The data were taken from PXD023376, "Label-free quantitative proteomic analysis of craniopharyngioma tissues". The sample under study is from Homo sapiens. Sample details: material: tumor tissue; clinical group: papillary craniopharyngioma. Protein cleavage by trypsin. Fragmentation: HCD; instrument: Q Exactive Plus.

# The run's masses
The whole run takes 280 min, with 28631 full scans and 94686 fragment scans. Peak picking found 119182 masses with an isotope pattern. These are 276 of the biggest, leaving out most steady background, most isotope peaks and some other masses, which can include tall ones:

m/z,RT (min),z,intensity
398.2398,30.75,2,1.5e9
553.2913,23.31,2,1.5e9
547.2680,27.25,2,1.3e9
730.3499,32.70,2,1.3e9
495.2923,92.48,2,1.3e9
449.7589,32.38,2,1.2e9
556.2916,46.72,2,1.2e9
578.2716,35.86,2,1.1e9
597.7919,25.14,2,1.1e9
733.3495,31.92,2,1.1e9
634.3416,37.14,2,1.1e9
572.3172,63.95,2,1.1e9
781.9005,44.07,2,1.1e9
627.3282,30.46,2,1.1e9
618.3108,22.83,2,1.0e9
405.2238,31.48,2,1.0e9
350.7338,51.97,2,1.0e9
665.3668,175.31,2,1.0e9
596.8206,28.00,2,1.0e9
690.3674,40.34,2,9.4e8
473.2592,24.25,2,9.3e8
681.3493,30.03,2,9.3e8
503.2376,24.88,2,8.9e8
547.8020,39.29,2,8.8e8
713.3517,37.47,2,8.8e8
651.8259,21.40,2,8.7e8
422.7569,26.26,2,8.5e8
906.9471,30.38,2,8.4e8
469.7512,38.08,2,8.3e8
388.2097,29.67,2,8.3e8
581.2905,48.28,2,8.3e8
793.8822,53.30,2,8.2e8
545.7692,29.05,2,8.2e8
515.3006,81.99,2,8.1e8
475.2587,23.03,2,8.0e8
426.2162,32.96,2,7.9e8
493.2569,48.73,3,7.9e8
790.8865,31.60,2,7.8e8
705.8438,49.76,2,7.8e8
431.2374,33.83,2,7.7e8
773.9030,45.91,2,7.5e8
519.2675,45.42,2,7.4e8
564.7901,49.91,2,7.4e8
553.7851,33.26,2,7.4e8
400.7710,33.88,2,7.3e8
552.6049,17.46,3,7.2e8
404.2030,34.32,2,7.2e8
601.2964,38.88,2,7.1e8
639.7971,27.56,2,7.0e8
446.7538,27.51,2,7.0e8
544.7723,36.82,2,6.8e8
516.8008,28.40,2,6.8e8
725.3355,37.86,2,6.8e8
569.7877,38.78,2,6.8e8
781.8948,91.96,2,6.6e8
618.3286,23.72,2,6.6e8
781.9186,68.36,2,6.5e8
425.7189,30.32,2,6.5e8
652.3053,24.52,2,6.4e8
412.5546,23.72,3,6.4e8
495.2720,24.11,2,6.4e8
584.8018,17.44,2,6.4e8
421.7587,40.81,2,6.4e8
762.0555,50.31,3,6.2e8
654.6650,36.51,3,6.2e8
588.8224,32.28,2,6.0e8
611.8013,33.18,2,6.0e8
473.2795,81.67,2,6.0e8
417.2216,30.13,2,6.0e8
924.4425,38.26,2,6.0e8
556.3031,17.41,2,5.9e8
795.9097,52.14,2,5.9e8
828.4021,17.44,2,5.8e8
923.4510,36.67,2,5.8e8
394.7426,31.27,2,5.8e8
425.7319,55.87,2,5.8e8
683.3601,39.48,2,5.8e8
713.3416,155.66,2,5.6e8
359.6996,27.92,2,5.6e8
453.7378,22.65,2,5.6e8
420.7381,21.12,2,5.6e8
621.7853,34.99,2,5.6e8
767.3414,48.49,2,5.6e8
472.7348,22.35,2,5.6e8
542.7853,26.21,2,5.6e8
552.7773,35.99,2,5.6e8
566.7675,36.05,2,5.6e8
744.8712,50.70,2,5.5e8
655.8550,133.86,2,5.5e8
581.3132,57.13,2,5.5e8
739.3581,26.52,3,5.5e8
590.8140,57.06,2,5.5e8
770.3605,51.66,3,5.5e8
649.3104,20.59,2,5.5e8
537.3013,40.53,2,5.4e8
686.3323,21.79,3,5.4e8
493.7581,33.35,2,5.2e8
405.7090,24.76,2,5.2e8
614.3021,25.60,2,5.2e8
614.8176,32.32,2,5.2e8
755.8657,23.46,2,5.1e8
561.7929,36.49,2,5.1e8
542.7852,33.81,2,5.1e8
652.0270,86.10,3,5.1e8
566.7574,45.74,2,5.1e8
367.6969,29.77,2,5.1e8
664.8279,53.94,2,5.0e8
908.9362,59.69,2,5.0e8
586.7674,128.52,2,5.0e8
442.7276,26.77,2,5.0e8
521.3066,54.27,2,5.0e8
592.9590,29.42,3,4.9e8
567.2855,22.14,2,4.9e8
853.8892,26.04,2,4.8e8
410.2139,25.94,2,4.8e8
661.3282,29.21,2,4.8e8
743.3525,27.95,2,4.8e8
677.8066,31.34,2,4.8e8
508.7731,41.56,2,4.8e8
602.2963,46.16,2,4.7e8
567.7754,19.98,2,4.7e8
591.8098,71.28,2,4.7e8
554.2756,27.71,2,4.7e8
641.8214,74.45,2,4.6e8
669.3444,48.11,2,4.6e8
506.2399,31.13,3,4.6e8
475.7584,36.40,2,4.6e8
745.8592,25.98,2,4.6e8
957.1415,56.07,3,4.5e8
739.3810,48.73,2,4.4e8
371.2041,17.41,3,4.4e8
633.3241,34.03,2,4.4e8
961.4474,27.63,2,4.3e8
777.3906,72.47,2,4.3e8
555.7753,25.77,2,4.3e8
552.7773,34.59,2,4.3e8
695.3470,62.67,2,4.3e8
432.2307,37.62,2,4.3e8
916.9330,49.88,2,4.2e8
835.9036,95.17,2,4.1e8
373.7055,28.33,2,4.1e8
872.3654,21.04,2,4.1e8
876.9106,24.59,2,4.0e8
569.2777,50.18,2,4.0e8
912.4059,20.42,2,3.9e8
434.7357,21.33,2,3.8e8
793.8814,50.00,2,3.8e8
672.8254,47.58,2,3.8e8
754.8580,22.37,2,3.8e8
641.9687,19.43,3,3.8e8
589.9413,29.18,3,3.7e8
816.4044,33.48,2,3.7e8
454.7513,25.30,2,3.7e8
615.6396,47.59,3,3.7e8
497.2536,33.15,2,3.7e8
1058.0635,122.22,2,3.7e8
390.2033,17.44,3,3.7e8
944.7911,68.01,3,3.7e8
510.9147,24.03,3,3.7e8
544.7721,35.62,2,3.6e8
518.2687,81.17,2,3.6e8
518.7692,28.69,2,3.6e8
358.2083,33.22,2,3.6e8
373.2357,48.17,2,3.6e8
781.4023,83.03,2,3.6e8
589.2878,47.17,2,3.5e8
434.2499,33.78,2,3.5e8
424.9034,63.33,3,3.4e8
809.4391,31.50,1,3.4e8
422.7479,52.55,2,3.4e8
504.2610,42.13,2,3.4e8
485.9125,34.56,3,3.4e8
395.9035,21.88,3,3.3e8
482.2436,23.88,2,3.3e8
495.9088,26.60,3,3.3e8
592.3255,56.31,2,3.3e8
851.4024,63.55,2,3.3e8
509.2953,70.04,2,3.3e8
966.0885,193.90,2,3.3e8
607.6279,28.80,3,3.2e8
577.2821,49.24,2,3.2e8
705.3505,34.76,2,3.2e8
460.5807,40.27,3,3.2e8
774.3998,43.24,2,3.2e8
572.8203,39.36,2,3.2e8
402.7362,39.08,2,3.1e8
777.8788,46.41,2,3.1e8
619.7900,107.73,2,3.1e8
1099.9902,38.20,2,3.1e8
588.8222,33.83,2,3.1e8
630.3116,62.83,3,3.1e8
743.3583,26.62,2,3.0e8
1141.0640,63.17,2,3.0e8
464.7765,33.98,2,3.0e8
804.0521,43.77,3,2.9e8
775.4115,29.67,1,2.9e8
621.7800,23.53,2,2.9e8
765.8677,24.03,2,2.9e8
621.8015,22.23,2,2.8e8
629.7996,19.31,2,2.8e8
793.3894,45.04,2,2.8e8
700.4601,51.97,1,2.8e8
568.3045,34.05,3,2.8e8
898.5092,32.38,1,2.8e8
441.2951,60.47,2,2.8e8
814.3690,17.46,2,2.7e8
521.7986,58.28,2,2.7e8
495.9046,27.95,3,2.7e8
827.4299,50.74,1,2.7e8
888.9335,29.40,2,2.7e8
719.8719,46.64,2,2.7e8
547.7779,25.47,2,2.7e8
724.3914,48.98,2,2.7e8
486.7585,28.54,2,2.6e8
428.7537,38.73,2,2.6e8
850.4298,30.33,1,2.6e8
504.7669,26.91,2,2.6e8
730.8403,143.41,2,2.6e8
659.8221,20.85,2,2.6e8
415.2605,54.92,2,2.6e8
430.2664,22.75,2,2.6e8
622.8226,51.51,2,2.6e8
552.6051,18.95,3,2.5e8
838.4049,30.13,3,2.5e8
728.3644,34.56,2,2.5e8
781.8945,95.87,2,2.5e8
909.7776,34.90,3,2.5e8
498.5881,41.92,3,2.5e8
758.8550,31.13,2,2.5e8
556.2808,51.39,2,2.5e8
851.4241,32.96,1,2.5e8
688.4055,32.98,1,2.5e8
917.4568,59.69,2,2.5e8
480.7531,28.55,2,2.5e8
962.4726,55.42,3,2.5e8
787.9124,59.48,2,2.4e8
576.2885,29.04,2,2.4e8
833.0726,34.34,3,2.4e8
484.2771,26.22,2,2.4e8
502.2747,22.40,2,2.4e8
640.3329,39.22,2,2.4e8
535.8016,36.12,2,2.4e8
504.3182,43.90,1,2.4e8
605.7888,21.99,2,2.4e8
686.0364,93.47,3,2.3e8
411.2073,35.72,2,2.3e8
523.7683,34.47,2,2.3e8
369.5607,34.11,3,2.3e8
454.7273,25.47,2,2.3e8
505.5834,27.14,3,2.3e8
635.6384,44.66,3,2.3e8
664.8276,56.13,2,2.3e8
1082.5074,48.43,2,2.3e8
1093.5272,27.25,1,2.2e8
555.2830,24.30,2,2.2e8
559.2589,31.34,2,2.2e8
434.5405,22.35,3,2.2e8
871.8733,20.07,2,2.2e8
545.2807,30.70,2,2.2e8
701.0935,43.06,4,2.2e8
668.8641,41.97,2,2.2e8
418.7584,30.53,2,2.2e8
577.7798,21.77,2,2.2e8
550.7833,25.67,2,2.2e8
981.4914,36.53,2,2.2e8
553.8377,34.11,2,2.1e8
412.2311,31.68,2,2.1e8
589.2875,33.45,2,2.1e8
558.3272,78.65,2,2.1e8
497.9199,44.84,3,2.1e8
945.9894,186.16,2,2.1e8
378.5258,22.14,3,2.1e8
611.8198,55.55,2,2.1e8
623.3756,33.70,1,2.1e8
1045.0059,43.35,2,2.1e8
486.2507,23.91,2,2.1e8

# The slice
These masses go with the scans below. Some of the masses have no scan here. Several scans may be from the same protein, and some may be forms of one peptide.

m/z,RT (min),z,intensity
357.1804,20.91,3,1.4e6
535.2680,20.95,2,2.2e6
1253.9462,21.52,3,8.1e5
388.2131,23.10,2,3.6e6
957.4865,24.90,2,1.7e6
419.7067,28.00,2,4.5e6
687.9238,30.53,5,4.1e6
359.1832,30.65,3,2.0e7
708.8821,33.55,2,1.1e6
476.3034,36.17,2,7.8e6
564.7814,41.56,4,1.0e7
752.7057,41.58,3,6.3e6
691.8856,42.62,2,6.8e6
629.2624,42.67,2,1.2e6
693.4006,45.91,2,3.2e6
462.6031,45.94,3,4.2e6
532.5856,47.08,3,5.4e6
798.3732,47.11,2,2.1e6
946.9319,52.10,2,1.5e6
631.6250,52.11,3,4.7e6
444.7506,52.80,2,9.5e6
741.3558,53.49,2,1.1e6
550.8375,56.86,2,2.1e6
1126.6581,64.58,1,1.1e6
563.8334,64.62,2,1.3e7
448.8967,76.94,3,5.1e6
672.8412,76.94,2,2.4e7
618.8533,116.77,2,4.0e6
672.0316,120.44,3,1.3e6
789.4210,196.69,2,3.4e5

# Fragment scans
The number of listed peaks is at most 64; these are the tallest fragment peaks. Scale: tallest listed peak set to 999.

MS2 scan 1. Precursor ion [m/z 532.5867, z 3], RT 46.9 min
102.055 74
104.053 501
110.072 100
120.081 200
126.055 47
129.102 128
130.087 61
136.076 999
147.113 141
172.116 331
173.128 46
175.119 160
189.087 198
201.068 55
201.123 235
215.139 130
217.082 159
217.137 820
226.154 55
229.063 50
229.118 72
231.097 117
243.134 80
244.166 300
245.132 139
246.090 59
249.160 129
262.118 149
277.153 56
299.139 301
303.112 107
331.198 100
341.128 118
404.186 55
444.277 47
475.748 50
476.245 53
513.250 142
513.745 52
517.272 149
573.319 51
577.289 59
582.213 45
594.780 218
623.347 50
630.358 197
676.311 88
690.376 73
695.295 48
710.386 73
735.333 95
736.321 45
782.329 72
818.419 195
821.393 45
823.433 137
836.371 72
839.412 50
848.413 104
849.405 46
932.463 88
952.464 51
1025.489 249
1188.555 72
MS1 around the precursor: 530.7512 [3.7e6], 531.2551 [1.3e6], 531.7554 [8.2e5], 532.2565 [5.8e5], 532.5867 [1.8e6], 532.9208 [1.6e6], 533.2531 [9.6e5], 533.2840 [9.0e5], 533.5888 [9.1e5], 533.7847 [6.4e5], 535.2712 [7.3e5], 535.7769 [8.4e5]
Fragment matches:
147.113: y_1+ +K
244.166: y_2+ +P
331.198: y_3+ +S
444.277: y_4+ +L
573.319: y_5+ +E
710.386: y_6+ +H
1025.489: y_9+ +GEE
513.250: y_9++
1188.555: y_10+ +Y
594.780: y_10++
676.311: y_11++ +Y
245.132: b_2+ +ML
129.102: y_1-H2O+
130.087: y_1-NH3+
226.154: y_2-H2O+
217.137: a_2+
173.128: LS-CO internal
201.123: LS internal
215.139: EL-CO internal
243.134: EL internal
249.160: LY-CO internal
277.153: LY internal
102.055: E immonium
104.053: M immonium
110.072: H immonium
136.076: Y immonium
Peptide call: MLYYGEEHELSPK 99%
Protein: Laminin subunit alpha-4 (LAMA4, Q16363)

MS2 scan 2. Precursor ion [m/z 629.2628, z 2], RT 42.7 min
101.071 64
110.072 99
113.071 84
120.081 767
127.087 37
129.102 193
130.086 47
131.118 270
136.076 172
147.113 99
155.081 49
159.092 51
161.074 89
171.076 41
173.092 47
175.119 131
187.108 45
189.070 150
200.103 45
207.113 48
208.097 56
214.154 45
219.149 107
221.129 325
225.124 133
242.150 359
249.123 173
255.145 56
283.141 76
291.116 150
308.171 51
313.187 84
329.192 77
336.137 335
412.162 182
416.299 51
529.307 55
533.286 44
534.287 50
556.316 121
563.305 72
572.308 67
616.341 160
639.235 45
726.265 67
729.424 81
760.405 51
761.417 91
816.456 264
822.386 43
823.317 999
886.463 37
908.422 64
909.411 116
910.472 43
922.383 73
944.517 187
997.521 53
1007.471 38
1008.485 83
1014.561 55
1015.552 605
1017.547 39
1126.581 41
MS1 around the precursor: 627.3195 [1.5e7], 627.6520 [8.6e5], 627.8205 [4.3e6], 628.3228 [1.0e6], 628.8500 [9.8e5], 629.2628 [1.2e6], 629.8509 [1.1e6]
Fragment matches:
175.119: y_1+ +R
639.235: y_5+
726.265: y_6+ +S
823.317: y_7+ +P
412.162: y_7++
922.383: y_8+ +V
189.070: b_2+ +GM
336.137: b_3+ +F
161.074: a_2+
120.081: F immonium
Peptide call: GMFVPSC[+57.0215]SGC[+57.0215]R 99%
Protein: Natural resistance-associated macrophage protein 2 (SLC11A2, P49281)
Probably co-isolated: LQAQSLSTVGPR (2+), giving b_2+ 242.150, b_3+ 313.187, y_3+ 329.192, y_5+ 529.307, y_6+ 616.341, y_7+ 729.424, y_8+ 816.456, y_9+ 944.517, y_10+ 1015.552

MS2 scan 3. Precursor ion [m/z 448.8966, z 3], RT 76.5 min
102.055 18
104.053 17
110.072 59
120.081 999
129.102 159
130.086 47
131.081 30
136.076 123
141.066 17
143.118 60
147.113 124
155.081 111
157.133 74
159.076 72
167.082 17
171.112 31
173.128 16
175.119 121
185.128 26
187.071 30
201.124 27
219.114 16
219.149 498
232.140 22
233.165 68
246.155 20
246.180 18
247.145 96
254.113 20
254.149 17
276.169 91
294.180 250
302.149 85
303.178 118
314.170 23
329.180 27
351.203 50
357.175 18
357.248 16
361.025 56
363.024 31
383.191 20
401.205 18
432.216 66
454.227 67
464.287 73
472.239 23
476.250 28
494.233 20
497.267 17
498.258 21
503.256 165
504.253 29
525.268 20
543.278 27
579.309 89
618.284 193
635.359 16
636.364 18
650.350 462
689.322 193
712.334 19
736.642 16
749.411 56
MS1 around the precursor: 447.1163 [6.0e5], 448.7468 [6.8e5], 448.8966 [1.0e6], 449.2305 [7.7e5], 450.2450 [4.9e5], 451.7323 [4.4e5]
Fragment matches:
175.119: y_1+ +R
303.178: y_2+ +Q
432.216: y_3+ +E
503.256: y_4+ +A
618.284: y_5+ +D
689.322: y_6+ +A
159.076: b_2+ +AS
401.205: b_4+ +LE
472.239: b_5+ +A
543.278: b_6+ +A
141.066: b_2-H2O+
254.149: b_3-H2O+
383.191: b_4-H2O+
454.227: b_5-H2O+
525.268: b_6-H2O+
131.081: a_2+
314.170: LEA internal
102.055: E immonium
Peptide call: ASLEAAIADAEQR 99%
Protein: Keratin, type II cytoskeletal 8 (KRT8, P05787) (or a close relative)

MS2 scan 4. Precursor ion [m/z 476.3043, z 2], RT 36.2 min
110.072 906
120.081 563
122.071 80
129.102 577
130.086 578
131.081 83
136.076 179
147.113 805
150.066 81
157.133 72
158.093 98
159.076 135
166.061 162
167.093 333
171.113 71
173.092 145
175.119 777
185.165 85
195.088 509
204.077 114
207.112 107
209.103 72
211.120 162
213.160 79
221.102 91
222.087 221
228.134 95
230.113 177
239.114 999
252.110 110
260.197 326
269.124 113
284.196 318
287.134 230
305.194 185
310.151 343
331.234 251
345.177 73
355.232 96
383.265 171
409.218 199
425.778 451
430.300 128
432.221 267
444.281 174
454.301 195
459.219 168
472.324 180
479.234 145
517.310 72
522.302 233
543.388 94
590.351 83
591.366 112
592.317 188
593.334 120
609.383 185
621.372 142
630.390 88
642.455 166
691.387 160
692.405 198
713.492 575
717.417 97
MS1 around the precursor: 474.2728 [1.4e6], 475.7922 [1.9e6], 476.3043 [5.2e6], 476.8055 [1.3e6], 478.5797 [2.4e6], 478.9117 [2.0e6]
Fragment matches:
147.113: y_1+ +K
260.197: y_2+ +L
331.234: y_3+ +A
430.300: y_4+ +V
543.388: y_5+ +L
642.455: y_6+ +V
713.492: y_7+ +A
425.778: y_8++ +H
239.114: b_2+ +TH
310.151: b_3+ +A
409.218: b_4+ +V
522.302: b_5+ +L
621.372: b_6+ +V
692.405: b_7+ +A
129.102: y_1-H2O+
130.086: y_1-NH3+
221.102: b_2-H2O+
211.120: a_2+
171.113: AV internal
185.165: VL-CO internal
209.103: HA internal
213.160: VL internal
284.196: AVL internal
383.265: AVLV internal
110.072: H immonium
Peptide call: THAVLVALK 99%
Protein: Proteasome subunit alpha type-1 (PSMA1, P25786)

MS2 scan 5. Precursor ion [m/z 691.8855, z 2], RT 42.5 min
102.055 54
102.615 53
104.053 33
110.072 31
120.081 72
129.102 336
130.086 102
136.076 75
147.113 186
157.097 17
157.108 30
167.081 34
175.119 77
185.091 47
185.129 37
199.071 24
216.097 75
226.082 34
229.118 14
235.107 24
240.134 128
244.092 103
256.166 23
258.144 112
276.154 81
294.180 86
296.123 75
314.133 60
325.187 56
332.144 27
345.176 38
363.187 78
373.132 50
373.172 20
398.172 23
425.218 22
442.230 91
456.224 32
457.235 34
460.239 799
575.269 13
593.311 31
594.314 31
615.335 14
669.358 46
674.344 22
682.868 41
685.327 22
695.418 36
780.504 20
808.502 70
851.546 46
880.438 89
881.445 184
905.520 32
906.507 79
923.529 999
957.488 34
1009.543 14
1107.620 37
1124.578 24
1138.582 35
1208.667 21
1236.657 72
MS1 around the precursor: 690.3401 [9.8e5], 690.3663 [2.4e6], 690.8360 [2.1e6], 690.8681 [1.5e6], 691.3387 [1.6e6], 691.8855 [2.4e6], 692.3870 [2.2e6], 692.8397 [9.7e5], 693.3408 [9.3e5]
Fragment matches:
147.113: y_1+ +K
363.187: y_3+ +ES
460.239: y_4+ +P
345.176: y_6++ +TQ
240.134: b_2+ +[-17.0265]-QK
923.529: b_9+
1236.657: b_12+ +PES
129.102: y_1-H2O+
130.086: y_1-NH3+
442.230: y_4-H2O+
905.520: b_9-H2O+
906.507: b_9-NH3+
1208.667: a_12+
157.097: GV internal
296.123: PES-H2O internal
314.133: PES internal
102.055: E immonium
Peptide call: [-17.0265]-QKGVGLKTQPESK 30%; [-17.0265]-QKGVGLKTQPSEK 10%
Protein: Cullin-5 (CUL5, Q93034), if the peptide is right

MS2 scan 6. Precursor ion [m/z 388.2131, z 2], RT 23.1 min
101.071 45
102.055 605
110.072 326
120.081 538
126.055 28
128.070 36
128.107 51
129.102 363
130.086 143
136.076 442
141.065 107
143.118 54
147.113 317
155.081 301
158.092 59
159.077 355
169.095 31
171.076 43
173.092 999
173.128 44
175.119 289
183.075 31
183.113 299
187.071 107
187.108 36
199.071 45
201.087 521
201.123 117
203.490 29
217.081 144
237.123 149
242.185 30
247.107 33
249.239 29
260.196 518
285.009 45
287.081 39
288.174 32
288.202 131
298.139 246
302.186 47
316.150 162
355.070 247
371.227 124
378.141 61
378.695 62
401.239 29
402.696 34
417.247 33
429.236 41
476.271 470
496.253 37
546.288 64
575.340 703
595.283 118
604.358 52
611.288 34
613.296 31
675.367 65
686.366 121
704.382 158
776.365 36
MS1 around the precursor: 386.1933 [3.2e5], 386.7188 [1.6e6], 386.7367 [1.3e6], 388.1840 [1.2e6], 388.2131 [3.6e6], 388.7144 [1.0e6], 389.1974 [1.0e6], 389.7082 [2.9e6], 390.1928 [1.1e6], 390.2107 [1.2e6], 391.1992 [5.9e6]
Fragment matches:
147.113: y_1+ +K
260.196: y_2+ +L
476.271: y_4+ +SE
575.340: y_5+ +V
288.174: y_5++
704.382: y_6+ +E
201.087: b_2+ +AE
129.102: y_1-H2O+
130.086: y_1-NH3+
242.185: y_2-H2O+
371.227: y_3-H2O+
686.366: y_6-H2O+
183.075: b_2-H2O+
173.092: a_2+
298.139: EVS-H2O internal
316.150: EVS internal
429.236: VSEL internal
102.055: E immonium
Peptide call: AEVSELK 85%
Protein: Tropomyosin alpha-4 chain (TPM4, P67936) (or a close relative)

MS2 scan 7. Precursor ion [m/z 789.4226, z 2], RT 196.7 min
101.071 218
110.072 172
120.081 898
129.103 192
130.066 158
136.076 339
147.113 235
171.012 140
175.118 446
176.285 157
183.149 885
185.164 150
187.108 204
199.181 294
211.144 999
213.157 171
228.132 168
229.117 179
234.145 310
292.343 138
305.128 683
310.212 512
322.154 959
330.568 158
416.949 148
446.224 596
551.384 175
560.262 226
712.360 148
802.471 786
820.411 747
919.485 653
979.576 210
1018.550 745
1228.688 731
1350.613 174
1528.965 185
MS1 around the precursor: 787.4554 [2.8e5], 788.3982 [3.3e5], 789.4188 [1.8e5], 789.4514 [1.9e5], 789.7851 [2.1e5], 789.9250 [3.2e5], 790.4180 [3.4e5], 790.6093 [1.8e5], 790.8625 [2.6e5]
Fragment matches:
147.113: y_1+ +K
234.145: y_2+ +S
446.224: y_4+ +PD
560.262: y_5+ +N
820.411: y_7+ +FL
919.485: y_8+ +V
1018.550: y_9+ +V
1228.688: y_11+ +PI
129.103: y_1-H2O+
322.154: a_2+
183.149: PI-CO internal
185.164: IV-CO internal
211.144: PI internal
213.157: IV internal
228.132: LN internal
310.212: PIV internal
120.081: F immonium
136.076: Y immonium
Peptide call: WYPIVVFLNPDSK 99%
Protein: Tight junction protein 1 (TJP1, Q07157)

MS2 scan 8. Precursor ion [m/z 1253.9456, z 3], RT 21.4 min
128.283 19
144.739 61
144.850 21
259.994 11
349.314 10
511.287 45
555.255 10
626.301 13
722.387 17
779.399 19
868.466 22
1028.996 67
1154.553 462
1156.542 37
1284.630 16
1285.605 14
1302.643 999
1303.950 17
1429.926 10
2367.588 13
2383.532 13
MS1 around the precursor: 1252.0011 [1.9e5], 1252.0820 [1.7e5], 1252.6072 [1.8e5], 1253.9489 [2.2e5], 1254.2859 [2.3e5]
Fragment matches: none made
Peptide call: no confident match

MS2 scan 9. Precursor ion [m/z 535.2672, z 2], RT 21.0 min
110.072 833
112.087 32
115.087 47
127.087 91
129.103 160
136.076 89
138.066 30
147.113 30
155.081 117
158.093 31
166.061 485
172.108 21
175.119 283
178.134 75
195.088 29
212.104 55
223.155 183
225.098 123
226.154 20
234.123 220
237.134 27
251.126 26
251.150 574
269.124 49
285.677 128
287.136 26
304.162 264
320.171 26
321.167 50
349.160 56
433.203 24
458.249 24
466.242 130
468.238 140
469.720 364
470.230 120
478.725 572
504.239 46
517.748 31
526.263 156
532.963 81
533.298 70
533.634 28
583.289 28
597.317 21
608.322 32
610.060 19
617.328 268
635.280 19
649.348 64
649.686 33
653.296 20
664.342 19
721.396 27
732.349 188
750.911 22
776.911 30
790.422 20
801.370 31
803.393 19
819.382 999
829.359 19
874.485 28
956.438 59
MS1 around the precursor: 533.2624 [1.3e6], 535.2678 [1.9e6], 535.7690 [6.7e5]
Fragment matches:
175.119: y_1+ +R
304.162: y_2+ +E
433.203: y_3+ +E
504.239: y_4+ +A
617.328: y_5+ +L
732.349: y_6+ +D
819.382: y_7+ +S
956.438: y_8+ +H
478.725: y_8++
251.150: b_2+ +IH
158.093: y_1-NH3+
287.136: y_2-NH3+
801.370: y_7-H2O+
469.720: y_8-H2O++
320.171: b_3-H2O+
223.155: a_2+
526.263: precursor-H2O++
225.098: HS internal
110.072: H immonium
112.087: R-NH3 immonium
Peptide call: IHSDLAEER 99%
Protein: Desmoglein-2 (DSG2, Q14126)

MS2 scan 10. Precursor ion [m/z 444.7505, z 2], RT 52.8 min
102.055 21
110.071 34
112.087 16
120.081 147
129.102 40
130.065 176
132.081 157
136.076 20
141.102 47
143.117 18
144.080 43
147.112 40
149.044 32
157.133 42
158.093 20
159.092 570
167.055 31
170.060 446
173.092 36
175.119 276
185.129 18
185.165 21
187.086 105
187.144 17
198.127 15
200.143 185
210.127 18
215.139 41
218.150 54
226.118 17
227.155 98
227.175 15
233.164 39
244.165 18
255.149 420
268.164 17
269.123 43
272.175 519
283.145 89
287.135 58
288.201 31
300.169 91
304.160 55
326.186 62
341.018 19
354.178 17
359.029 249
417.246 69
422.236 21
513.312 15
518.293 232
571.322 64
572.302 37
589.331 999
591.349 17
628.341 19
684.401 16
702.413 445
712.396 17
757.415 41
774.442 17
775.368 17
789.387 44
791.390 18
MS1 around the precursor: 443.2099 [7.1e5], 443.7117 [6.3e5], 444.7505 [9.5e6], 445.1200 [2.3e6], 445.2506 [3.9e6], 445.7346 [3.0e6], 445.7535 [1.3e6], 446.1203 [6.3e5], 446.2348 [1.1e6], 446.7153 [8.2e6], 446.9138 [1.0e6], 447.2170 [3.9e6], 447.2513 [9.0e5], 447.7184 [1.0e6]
Fragment matches:
147.112: y_1+ +K
589.331: y_5+
702.413: y_6+ +L
300.169: b_2+ +WL
628.341: b_5+ +ISQ
129.102: y_1-H2O+
571.322: y_5-H2O+
572.302: y_5-NH3+
684.401: y_6-H2O+
272.175: a_2+
227.175: LI internal
159.092: W immonium
Peptide call: WLISQNK 90%
Protein: Solute carrier family 22 member 2 (SLC22A2, O15244)

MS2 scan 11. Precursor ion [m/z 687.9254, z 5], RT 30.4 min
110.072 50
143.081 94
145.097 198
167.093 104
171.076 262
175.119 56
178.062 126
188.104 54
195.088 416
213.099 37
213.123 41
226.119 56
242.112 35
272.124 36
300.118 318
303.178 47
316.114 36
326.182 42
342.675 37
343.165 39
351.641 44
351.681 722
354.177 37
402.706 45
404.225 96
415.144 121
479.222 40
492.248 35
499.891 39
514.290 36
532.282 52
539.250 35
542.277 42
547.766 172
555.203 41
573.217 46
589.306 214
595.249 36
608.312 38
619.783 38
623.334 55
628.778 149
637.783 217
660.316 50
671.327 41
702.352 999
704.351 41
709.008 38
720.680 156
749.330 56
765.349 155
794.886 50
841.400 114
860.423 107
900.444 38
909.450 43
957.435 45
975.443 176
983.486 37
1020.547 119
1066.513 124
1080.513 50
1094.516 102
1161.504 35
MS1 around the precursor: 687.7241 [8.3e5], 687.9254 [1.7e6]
Fragment matches: none made
Peptide call: unassigned

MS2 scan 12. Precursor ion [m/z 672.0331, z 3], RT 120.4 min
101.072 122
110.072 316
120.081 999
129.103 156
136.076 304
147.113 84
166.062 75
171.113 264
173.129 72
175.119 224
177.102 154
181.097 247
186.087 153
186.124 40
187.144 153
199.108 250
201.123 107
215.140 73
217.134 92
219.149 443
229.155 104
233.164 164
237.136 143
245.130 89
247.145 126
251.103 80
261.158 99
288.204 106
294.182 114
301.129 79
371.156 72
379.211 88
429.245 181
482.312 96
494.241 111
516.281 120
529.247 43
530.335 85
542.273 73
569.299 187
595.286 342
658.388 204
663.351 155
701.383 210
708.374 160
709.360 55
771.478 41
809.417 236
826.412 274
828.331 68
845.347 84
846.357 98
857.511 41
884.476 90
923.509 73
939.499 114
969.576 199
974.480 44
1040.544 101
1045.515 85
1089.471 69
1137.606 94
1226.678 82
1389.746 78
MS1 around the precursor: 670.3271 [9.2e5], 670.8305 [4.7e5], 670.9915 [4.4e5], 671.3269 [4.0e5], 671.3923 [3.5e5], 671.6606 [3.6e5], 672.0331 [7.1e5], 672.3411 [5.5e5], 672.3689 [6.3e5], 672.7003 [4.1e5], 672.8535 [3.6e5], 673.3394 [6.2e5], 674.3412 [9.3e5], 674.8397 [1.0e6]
Fragment matches:
175.119: y_1+ +R
288.204: y_2+ +L
530.335: y_4+ +IE
658.388: y_5+ +Q
771.478: y_6+ +I
969.576: y_8+ +PT
1226.678: y_10+ +EQ
1389.746: y_11+ +Y
884.476: y_15++
247.145: b_2+ +FV
1045.515: b_9+
219.149: a_2+
379.211: AAVH internal
101.072: Q immonium
110.072: H immonium
120.081: F immonium
136.076: Y immonium
Peptide call: FVAAVHYEQPTIQIELR 99%
Protein: Tumor-associated calcium signal transducer 2 (TACSTD2, P09758)

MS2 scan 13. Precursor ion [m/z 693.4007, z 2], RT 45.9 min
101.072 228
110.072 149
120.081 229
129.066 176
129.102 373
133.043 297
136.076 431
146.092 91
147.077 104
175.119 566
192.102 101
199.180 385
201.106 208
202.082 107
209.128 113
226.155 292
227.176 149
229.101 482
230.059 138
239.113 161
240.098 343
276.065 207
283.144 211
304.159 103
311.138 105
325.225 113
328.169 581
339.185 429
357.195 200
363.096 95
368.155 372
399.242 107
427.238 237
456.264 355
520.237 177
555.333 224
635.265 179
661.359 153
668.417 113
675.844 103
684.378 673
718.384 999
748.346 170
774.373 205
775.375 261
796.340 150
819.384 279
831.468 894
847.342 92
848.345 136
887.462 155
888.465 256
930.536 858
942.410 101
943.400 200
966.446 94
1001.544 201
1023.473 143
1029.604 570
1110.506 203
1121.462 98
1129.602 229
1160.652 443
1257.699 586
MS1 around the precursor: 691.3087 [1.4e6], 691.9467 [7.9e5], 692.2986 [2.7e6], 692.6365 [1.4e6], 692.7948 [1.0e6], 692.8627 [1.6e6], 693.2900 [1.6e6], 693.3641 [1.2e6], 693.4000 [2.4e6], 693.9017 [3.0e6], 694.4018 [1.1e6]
Fragment matches:
175.119: y_1+ +R
661.359: y_6+
718.384: y_7+ +G
831.468: y_8+ +L
930.536: y_9+ +V
1029.604: y_10+ +V
1160.652: y_11+ +M
1257.699: y_12+ +P
226.155: b_2+ +KP
357.195: b_3+ +M
456.264: b_4+ +V
555.333: b_5+ +V
668.417: b_6+ +L
209.128: b_2-NH3+
339.185: b_3-H2O+
201.106: PM-CO internal
229.101: PM internal
328.169: PMV internal
427.238: PMVV internal
101.072: Q immonium
Peptide call: KPMVVLGSSALQR 99%
Protein: NADH-ubiquinone oxidoreductase 75 kDa subunit, mitochondrial (NDUFS1, P28331)

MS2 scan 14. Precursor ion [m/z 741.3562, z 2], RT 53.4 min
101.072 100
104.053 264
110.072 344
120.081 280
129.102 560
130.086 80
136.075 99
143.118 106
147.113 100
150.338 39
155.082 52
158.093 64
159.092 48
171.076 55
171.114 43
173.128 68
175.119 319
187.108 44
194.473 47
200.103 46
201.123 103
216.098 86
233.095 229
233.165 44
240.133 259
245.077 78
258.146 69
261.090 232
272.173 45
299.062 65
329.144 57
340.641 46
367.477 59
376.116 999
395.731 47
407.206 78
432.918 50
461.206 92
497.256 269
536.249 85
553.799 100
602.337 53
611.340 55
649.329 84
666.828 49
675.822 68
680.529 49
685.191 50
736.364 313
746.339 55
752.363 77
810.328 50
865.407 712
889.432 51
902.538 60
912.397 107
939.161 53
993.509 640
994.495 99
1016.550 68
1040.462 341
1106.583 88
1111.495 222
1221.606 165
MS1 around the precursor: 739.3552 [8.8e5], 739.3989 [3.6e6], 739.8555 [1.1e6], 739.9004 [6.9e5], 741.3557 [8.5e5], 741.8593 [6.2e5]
Fragment matches:
175.119: y_1+ +R
407.206: y_3+ +TM
536.249: y_4+ +E
649.329: y_5+ +I
736.364: y_6+ +S
865.407: y_7+ +E
993.509: y_8+ +K
497.256: y_8++
1106.583: y_9+ +I
553.799: y_9++
1221.606: y_10+ +D
261.090: b_2+ +ME
376.116: b_3+ +D
746.339: b_6+ +IKE
158.093: y_1-NH3+
666.828: y_11-H2O++
233.095: a_2+
173.128: SI-CO internal
201.123: SI internal
240.133: KE-H2O internal
245.077: ED internal
258.146: KE internal
104.053: M immonium
Peptide call: MEDIKESIETMR 99%
Protein: Transmembrane emp24 domain-containing protein 1 (TMED1, Q13445)

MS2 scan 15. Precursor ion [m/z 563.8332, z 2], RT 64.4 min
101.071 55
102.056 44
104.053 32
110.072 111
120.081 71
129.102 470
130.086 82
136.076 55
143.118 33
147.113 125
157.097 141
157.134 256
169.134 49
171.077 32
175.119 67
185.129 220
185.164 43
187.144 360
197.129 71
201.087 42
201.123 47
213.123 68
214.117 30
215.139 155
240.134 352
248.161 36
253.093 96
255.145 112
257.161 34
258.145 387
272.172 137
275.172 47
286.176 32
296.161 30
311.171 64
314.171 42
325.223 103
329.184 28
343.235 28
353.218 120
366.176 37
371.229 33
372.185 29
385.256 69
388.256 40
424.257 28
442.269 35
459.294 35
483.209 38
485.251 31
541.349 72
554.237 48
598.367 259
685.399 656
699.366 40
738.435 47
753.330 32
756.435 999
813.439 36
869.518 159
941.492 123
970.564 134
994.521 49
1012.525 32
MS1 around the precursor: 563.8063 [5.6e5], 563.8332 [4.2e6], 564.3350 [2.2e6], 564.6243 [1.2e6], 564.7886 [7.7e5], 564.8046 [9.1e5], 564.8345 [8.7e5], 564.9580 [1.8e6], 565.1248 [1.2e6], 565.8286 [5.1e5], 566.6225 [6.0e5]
Fragment matches:
175.119: y_1+ +R
272.172: y_2+ +P
385.256: y_3+ +L
541.349: y_5+ +GV
598.367: y_6+ +G
685.399: y_7+ +S
756.435: y_8+ +A
869.518: y_9+ +I
970.564: y_10+ +T
157.097: b_2+ +GV
258.145: b_3+ +T
371.229: b_4+ +I
442.269: b_5+ +A
255.145: y_2-NH3+
240.134: b_3-H2O+
353.218: b_4-H2O+
424.257: b_5-H2O+
129.102: a_2+
343.235: a_4+
157.134: IA-CO internal
185.129: IA internal
187.144: TI-CO internal
197.129: TI-H2O internal
201.123: VT internal
214.117: GGV internal
215.139: TI internal
286.176: TIA internal
329.184: IASG internal
Peptide call: GVTIASGGVLPR 99%
Protein: Core histone macro-H2A.2 (MACROH2A2, Q9P0M6)

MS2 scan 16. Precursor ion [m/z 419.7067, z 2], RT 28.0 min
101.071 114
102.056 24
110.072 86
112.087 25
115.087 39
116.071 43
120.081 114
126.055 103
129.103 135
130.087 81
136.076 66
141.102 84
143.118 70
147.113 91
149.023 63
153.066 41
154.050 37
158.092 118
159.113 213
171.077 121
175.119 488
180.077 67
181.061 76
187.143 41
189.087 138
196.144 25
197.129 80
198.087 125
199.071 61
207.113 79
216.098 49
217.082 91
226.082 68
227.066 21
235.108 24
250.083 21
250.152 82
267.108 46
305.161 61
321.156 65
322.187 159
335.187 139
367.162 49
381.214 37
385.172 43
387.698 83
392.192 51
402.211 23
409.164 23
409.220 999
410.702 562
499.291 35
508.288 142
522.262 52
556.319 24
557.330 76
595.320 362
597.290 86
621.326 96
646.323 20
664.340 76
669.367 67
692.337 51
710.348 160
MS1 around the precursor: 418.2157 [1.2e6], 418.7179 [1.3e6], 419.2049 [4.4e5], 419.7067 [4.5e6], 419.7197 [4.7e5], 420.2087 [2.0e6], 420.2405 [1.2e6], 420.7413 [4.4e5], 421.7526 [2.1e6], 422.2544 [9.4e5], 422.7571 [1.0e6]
Fragment matches:
175.119: y_1+ +R
409.220: y_3+ +AY
508.288: y_4+ +V
710.348: y_6+ +SD
216.098: b_2+ +QS
158.092: y_1-NH3+
321.156: y_2-NH3+
392.192: y_3-NH3+
692.337: y_6-H2O+
198.087: b_2-H2O+
199.071: b_2-NH3+
101.071: a_1+
410.702: precursor-H2O++
207.113: AY-CO internal
235.108: AY internal
112.087: R-NH3 immonium
136.076: Y immonium
Peptide call: QSDVAYR 98%
Protein: Nebulin (NEB, P20929)

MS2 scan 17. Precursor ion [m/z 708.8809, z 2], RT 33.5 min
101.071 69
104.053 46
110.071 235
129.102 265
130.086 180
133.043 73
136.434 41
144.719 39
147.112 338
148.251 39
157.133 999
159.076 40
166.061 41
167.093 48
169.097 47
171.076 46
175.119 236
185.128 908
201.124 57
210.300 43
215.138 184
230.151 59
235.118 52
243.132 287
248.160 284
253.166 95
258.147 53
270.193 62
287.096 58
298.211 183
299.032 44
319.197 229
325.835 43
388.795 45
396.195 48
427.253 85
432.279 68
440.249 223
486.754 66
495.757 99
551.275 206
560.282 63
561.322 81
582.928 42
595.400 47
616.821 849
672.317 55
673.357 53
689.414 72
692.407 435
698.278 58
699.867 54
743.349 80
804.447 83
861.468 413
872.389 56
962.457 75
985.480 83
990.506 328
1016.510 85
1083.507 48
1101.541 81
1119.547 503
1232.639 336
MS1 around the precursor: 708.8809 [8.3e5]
Fragment matches:
147.112: y_1+ +K
248.160: y_2+ +T
319.197: y_3+ +A
432.279: y_4+ +I
561.322: y_5+ +E
689.414: y_6+ +K
804.447: y_7+ +D
861.468: y_8+ +G
990.506: y_9+ +E
495.757: y_9++
1119.547: y_10+ +E
560.282: y_10++
1232.639: y_11+ +I
616.821: y_11++
673.357: y_12++ +I
185.128: b_2+ +AI
298.211: b_3+ +I
427.253: b_4+ +E
985.480: b_9+
129.102: y_1-H2O+
130.086: y_1-NH3+
230.151: y_2-H2O+
486.754: y_9-H2O++
1101.541: y_10-H2O+
551.275: y_10-H2O++
157.133: a_2+
699.867: precursor-H2O++
215.138: IE-CO internal
243.132: IE internal
Peptide call: AIIEEGDKEIATK 99%
Protein: DnaJ homolog subfamily C member 13 (DNAJC13, O75165)

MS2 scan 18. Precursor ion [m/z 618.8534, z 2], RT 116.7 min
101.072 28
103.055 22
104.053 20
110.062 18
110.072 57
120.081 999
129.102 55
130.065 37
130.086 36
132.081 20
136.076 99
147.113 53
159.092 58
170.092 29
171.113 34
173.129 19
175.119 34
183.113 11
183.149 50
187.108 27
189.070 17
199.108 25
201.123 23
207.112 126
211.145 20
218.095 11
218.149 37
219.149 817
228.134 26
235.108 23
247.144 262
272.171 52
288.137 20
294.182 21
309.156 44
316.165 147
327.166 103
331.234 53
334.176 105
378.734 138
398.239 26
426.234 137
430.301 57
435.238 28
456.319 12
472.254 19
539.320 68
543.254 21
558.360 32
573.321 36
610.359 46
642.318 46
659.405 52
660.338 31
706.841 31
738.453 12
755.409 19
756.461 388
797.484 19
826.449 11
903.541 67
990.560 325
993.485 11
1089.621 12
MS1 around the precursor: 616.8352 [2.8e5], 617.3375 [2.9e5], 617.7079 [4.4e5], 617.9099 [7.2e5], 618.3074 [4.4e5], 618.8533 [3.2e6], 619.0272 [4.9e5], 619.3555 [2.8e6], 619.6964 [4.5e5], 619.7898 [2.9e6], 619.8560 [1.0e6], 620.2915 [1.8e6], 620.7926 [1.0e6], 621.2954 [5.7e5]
Fragment matches:
147.113: y_1+ +K
218.149: y_2+ +A
331.234: y_3+ +L
430.301: y_4+ +V
558.360: y_5+ +Q
659.405: y_6+ +T
756.461: y_7+ +P
378.734: y_7++
990.560: y_9+ +SF
1089.621: y_10+ +V
247.144: b_2+ +FV
334.176: b_3+ +S
129.102: y_1-H2O+
130.086: y_1-NH3+
201.123: y_2-NH3+
738.453: y_7-H2O+
316.165: b_3-H2O+
219.149: a_2+
171.113: PT-CO internal
187.108: VS internal
199.108: PT internal
207.112: SF-CO internal
228.134: QV internal
235.108: SF internal
309.156: PTQ-H2O internal
327.166: PTQ internal
426.234: PTQV internal
539.320: PTQVL internal
101.072: Q immonium
120.081: F immonium
Peptide call: FVSFPTQVLAK 99%
Protein: Adenosine 3'-phospho 5'-phosphosulfate transporter 1 (SLC35B2, Q8TB61)

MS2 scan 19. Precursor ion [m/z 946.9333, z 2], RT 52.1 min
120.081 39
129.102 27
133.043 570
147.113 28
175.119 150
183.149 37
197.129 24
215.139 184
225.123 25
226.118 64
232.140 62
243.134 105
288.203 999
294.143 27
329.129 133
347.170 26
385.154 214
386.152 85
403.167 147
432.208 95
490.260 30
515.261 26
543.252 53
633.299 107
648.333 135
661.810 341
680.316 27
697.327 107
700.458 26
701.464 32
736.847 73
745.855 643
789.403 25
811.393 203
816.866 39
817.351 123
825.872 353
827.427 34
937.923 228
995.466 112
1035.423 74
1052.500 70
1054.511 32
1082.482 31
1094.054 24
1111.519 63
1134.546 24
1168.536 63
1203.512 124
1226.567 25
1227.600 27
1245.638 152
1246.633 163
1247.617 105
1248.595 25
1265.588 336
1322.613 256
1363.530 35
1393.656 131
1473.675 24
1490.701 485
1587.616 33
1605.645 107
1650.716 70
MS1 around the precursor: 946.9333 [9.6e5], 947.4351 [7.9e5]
Fragment matches:
175.119: y_1+ +R
288.203: y_2+ +L
490.260: y_4+ +SD
648.333: y_6+ +SA
811.393: y_7+ +Y
1111.519: y_9+ +YH
1168.536: y_10+ +G
1265.588: y_11+ +P
633.299: y_11++
1322.613: y_12+ +G
661.810: y_12++
1393.656: y_13+ +A
697.327: y_13++
1490.701: y_14+ +P
745.855: y_14++
1650.716: y_15+ +C[+57.0215]
825.872: y_15++
243.134: b_2+ +EI
403.167: b_3+ +C[+57.0215]
1082.482: b_10+
1605.645: b_15+
1473.675: y_14-NH3+
736.847: y_14-H2O++
816.866: y_15-H2O++
817.351: y_15-NH3++
225.123: b_2-H2O+
385.154: b_3-H2O+
215.139: a_2+
937.923: precursor-H2O++
226.118: PAG internal
329.129: C[+57.0215]PA internal
386.152: C[+57.0215]PAG internal
543.252: PAGPGY internal
133.043: C(cam) immonium
Peptide call: EIC[+57.0215]PAGPGYHYSASDLR 99%
Protein: Latent-transforming growth factor beta-binding protein 4 (LTBP4, Q8N2S1)

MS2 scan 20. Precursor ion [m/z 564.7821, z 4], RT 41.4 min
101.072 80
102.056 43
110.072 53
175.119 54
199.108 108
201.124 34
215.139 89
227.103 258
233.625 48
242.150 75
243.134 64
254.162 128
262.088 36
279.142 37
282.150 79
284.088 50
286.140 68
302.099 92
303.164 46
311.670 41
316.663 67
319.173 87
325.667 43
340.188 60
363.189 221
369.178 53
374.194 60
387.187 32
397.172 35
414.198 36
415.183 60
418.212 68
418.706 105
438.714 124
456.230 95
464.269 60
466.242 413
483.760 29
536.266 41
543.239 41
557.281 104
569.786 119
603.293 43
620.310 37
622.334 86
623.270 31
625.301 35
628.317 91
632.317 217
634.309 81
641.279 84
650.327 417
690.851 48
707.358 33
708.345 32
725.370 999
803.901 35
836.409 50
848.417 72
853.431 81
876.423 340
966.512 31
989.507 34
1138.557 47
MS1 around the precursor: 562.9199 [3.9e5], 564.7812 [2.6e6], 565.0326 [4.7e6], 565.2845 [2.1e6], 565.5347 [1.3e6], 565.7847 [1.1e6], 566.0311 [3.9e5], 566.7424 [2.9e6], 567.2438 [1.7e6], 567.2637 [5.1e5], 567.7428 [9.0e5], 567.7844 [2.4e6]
Fragment matches:
175.119: y_1+ +R
319.173: y_3+ +GS
456.230: y_4+ +H
557.281: y_5+ +T
279.142: y_5++
628.317: y_6+ +A
725.370: y_7+ +P
363.189: y_7++
853.431: y_8+ +Q
966.512: y_9+ +L
483.760: y_9++
1138.557: y_11+ +GD
569.786: y_11++
634.309: y_12++ +E
690.851: y_13++ +I
803.901: y_15++ +PE
536.266: y_15+++
254.162: b_2+ +PR
466.242: b_4+ +PD
233.625: b_4++
282.150: b_5++ +P
650.327: b_6+ +S
325.667: b_6++
374.194: b_7++ +P
876.423: b_8+ +E
438.714: b_8++
989.507: b_9+ +I
707.358: y_7-H2O+
708.345: y_7-NH3+
836.409: y_8-NH3+
418.212: y_8-H2O++
418.706: y_8-NH3++
625.301: y_12-H2O++
632.317: b_6-H2O+
316.663: b_6-H2O++
622.334: a_6+
199.108: PE-CO internal
215.139: EI-CO internal
227.103: PE internal
242.150: LQ internal
243.134: EI internal
284.088: EGD-H2O internal
286.140: GDL internal
302.099: EGD internal
340.188: PEI internal
397.172: PDPS internal
414.198: GDLQ internal
415.183: IEGD internal
623.270: PDPSPE internal
641.279: PEIEGD internal
101.072: Q immonium
102.056: E immonium
110.072: H immonium
Peptide call: PRPDPSPEIEGDLQPATHGSR 90%
Protein: NADH dehydrogenase [ubiquinone] 1 alpha subcomplex subunit 8 (NDUFA8, P51970)

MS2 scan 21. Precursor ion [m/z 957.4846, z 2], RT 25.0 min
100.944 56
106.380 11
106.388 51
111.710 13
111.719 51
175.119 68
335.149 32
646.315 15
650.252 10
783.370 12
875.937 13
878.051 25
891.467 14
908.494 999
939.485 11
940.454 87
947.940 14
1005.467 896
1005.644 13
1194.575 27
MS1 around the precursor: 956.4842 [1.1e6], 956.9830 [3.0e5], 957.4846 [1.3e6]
Fragment matches: none made
Peptide call: none found

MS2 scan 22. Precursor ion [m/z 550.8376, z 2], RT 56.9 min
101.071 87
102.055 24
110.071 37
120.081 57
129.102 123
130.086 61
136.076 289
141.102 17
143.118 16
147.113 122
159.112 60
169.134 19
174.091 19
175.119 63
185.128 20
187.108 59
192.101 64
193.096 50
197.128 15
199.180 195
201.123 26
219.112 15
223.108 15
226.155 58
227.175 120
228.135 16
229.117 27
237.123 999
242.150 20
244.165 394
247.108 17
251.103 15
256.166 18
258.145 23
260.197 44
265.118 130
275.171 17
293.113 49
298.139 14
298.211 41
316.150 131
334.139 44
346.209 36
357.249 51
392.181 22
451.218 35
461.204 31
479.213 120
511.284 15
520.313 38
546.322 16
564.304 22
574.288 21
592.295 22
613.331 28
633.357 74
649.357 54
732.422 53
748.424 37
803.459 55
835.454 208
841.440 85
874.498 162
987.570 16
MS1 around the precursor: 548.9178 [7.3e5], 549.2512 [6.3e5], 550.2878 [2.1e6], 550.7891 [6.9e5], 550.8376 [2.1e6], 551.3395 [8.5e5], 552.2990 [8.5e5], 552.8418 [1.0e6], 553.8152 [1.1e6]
Fragment matches:
147.113: y_1+ +K
275.171: y_2+ +Q
346.209: y_3+ +A
546.322: y_5+ +SI
633.357: y_6+ +S
732.422: y_7+ +V
803.459: y_8+ +A
874.498: y_9+ +A
987.570: y_10+ +L
227.175: b_2+ +IL
298.211: b_3+ +A
129.102: y_1-H2O+
130.086: y_1-NH3+
258.145: y_2-NH3+
199.180: a_2+
242.150: AAV internal
256.166: LAA internal
101.071: Q immonium
Peptide call: ILAAVSSIAQK 99%
Protein: NADH-ubiquinone oxidoreductase 75 kDa subunit, mitochondrial (NDUFS1, P28331)

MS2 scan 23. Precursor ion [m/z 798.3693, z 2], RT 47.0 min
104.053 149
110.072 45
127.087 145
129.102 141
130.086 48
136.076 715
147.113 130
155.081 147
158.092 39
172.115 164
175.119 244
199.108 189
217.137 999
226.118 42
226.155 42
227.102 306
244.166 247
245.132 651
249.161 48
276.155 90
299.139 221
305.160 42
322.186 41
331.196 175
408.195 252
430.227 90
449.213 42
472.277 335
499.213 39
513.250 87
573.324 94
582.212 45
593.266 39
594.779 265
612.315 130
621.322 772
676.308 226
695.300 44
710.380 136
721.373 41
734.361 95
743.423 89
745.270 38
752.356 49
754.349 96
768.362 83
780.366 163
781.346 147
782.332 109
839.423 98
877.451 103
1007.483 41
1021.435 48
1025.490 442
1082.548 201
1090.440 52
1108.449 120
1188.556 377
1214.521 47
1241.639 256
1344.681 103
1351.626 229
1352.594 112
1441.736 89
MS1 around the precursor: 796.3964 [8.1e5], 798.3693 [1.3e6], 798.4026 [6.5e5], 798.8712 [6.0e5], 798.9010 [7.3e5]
Same neutral mass as scan 1, in a different charge state and at about the same time. Recurring here: scan 1's y_3+, y_5+, y_6+, y_9+, y_9++, y_10+, y_10++ and y_11++.
Fragment matches:
147.113: y_1+ +K
244.166: y_2+ +P
331.196: y_3+ +S
573.324: y_5+ +EL
710.380: y_6+ +H
839.423: y_7+ +E
1025.490: y_9+ +GE
513.250: y_9++
1188.556: y_10+ +Y
594.779: y_10++
1351.626: y_11+ +Y
676.308: y_11++
245.132: b_2+ +ML
408.195: b_3+ +Y
1352.594: b_11+
129.102: y_1-H2O+
130.086: y_1-NH3+
226.155: y_2-H2O+
1007.483: y_9-H2O+
217.137: a_2+
104.053: M immonium
110.072: H immonium
136.076: Y immonium
Peptide call: MLYYGEEHELSPK 90%
Protein: Laminin subunit alpha-4 (LAMA4, Q16363)

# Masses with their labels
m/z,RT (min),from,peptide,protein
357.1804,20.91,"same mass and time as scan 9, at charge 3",IHSDLAEER,DSG2
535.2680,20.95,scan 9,IHSDLAEER,DSG2
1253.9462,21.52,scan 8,no label,-
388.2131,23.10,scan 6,AEVSELK,TPM4 (or a close relative)
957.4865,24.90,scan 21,no label,-
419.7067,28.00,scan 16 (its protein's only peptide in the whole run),QSDVAYR,NEB (rests on one peptide)
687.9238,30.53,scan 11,no label,-
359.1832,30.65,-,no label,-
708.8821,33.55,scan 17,AIIEEGDKEIATK,DNAJC13
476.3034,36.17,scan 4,THAVLVALK,PSMA1
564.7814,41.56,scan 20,PRPDPSPEIEGDLQPATHGSR,NDUFA8
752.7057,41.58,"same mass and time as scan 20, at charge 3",PRPDPSPEIEGDLQPATHGSR,NDUFA8
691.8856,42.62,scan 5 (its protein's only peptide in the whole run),[-17.0265]-QKGVGLKTQPESK (only a guess),"CUL5, if the peptide is right (rests on one peptide)"
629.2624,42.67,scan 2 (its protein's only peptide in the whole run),GMFVPSC[+57.0215]SGC[+57.0215]R,SLC11A2 (rests on one peptide)
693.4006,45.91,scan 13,KPMVVLGSSALQR,NDUFS1
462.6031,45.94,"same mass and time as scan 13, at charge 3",KPMVVLGSSALQR,NDUFS1
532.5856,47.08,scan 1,MLYYGEEHELSPK,LAMA4
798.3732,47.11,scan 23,MLYYGEEHELSPK,LAMA4
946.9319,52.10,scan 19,EIC[+57.0215]PAGPGYHYSASDLR,LTBP4
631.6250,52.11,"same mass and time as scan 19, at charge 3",EIC[+57.0215]PAGPGYHYSASDLR,LTBP4
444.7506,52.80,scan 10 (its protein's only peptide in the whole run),WLISQNK,SLC22A2 (rests on one peptide)
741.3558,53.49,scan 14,MEDIKESIETMR,TMED1
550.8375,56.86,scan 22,ILAAVSSIAQK,NDUFS1
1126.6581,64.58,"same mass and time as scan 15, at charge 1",GVTIASGGVLPR,MACROH2A2
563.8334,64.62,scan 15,GVTIASGGVLPR,MACROH2A2
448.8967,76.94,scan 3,ASLEAAIADAEQR,KRT8 (or a close relative)
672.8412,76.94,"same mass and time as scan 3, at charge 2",ASLEAAIADAEQR,KRT8 (or a close relative)
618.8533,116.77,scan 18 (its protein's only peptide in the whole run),FVSFPTQVLAK,SLC35B2 (rests on one peptide)
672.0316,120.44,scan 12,FVAAVHYEQPTIQIELR,TACSTD2
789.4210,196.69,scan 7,WYPIVVFLNPDSK,TJP1

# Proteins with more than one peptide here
- Scans 13 and 22: 2 peptides of NADH-ubiquinone oxidoreductase 75 kDa subunit, mitochondrial (NDUFS1, P28331). These scans cover residues 471-483 and 489-499 of its 727 residues.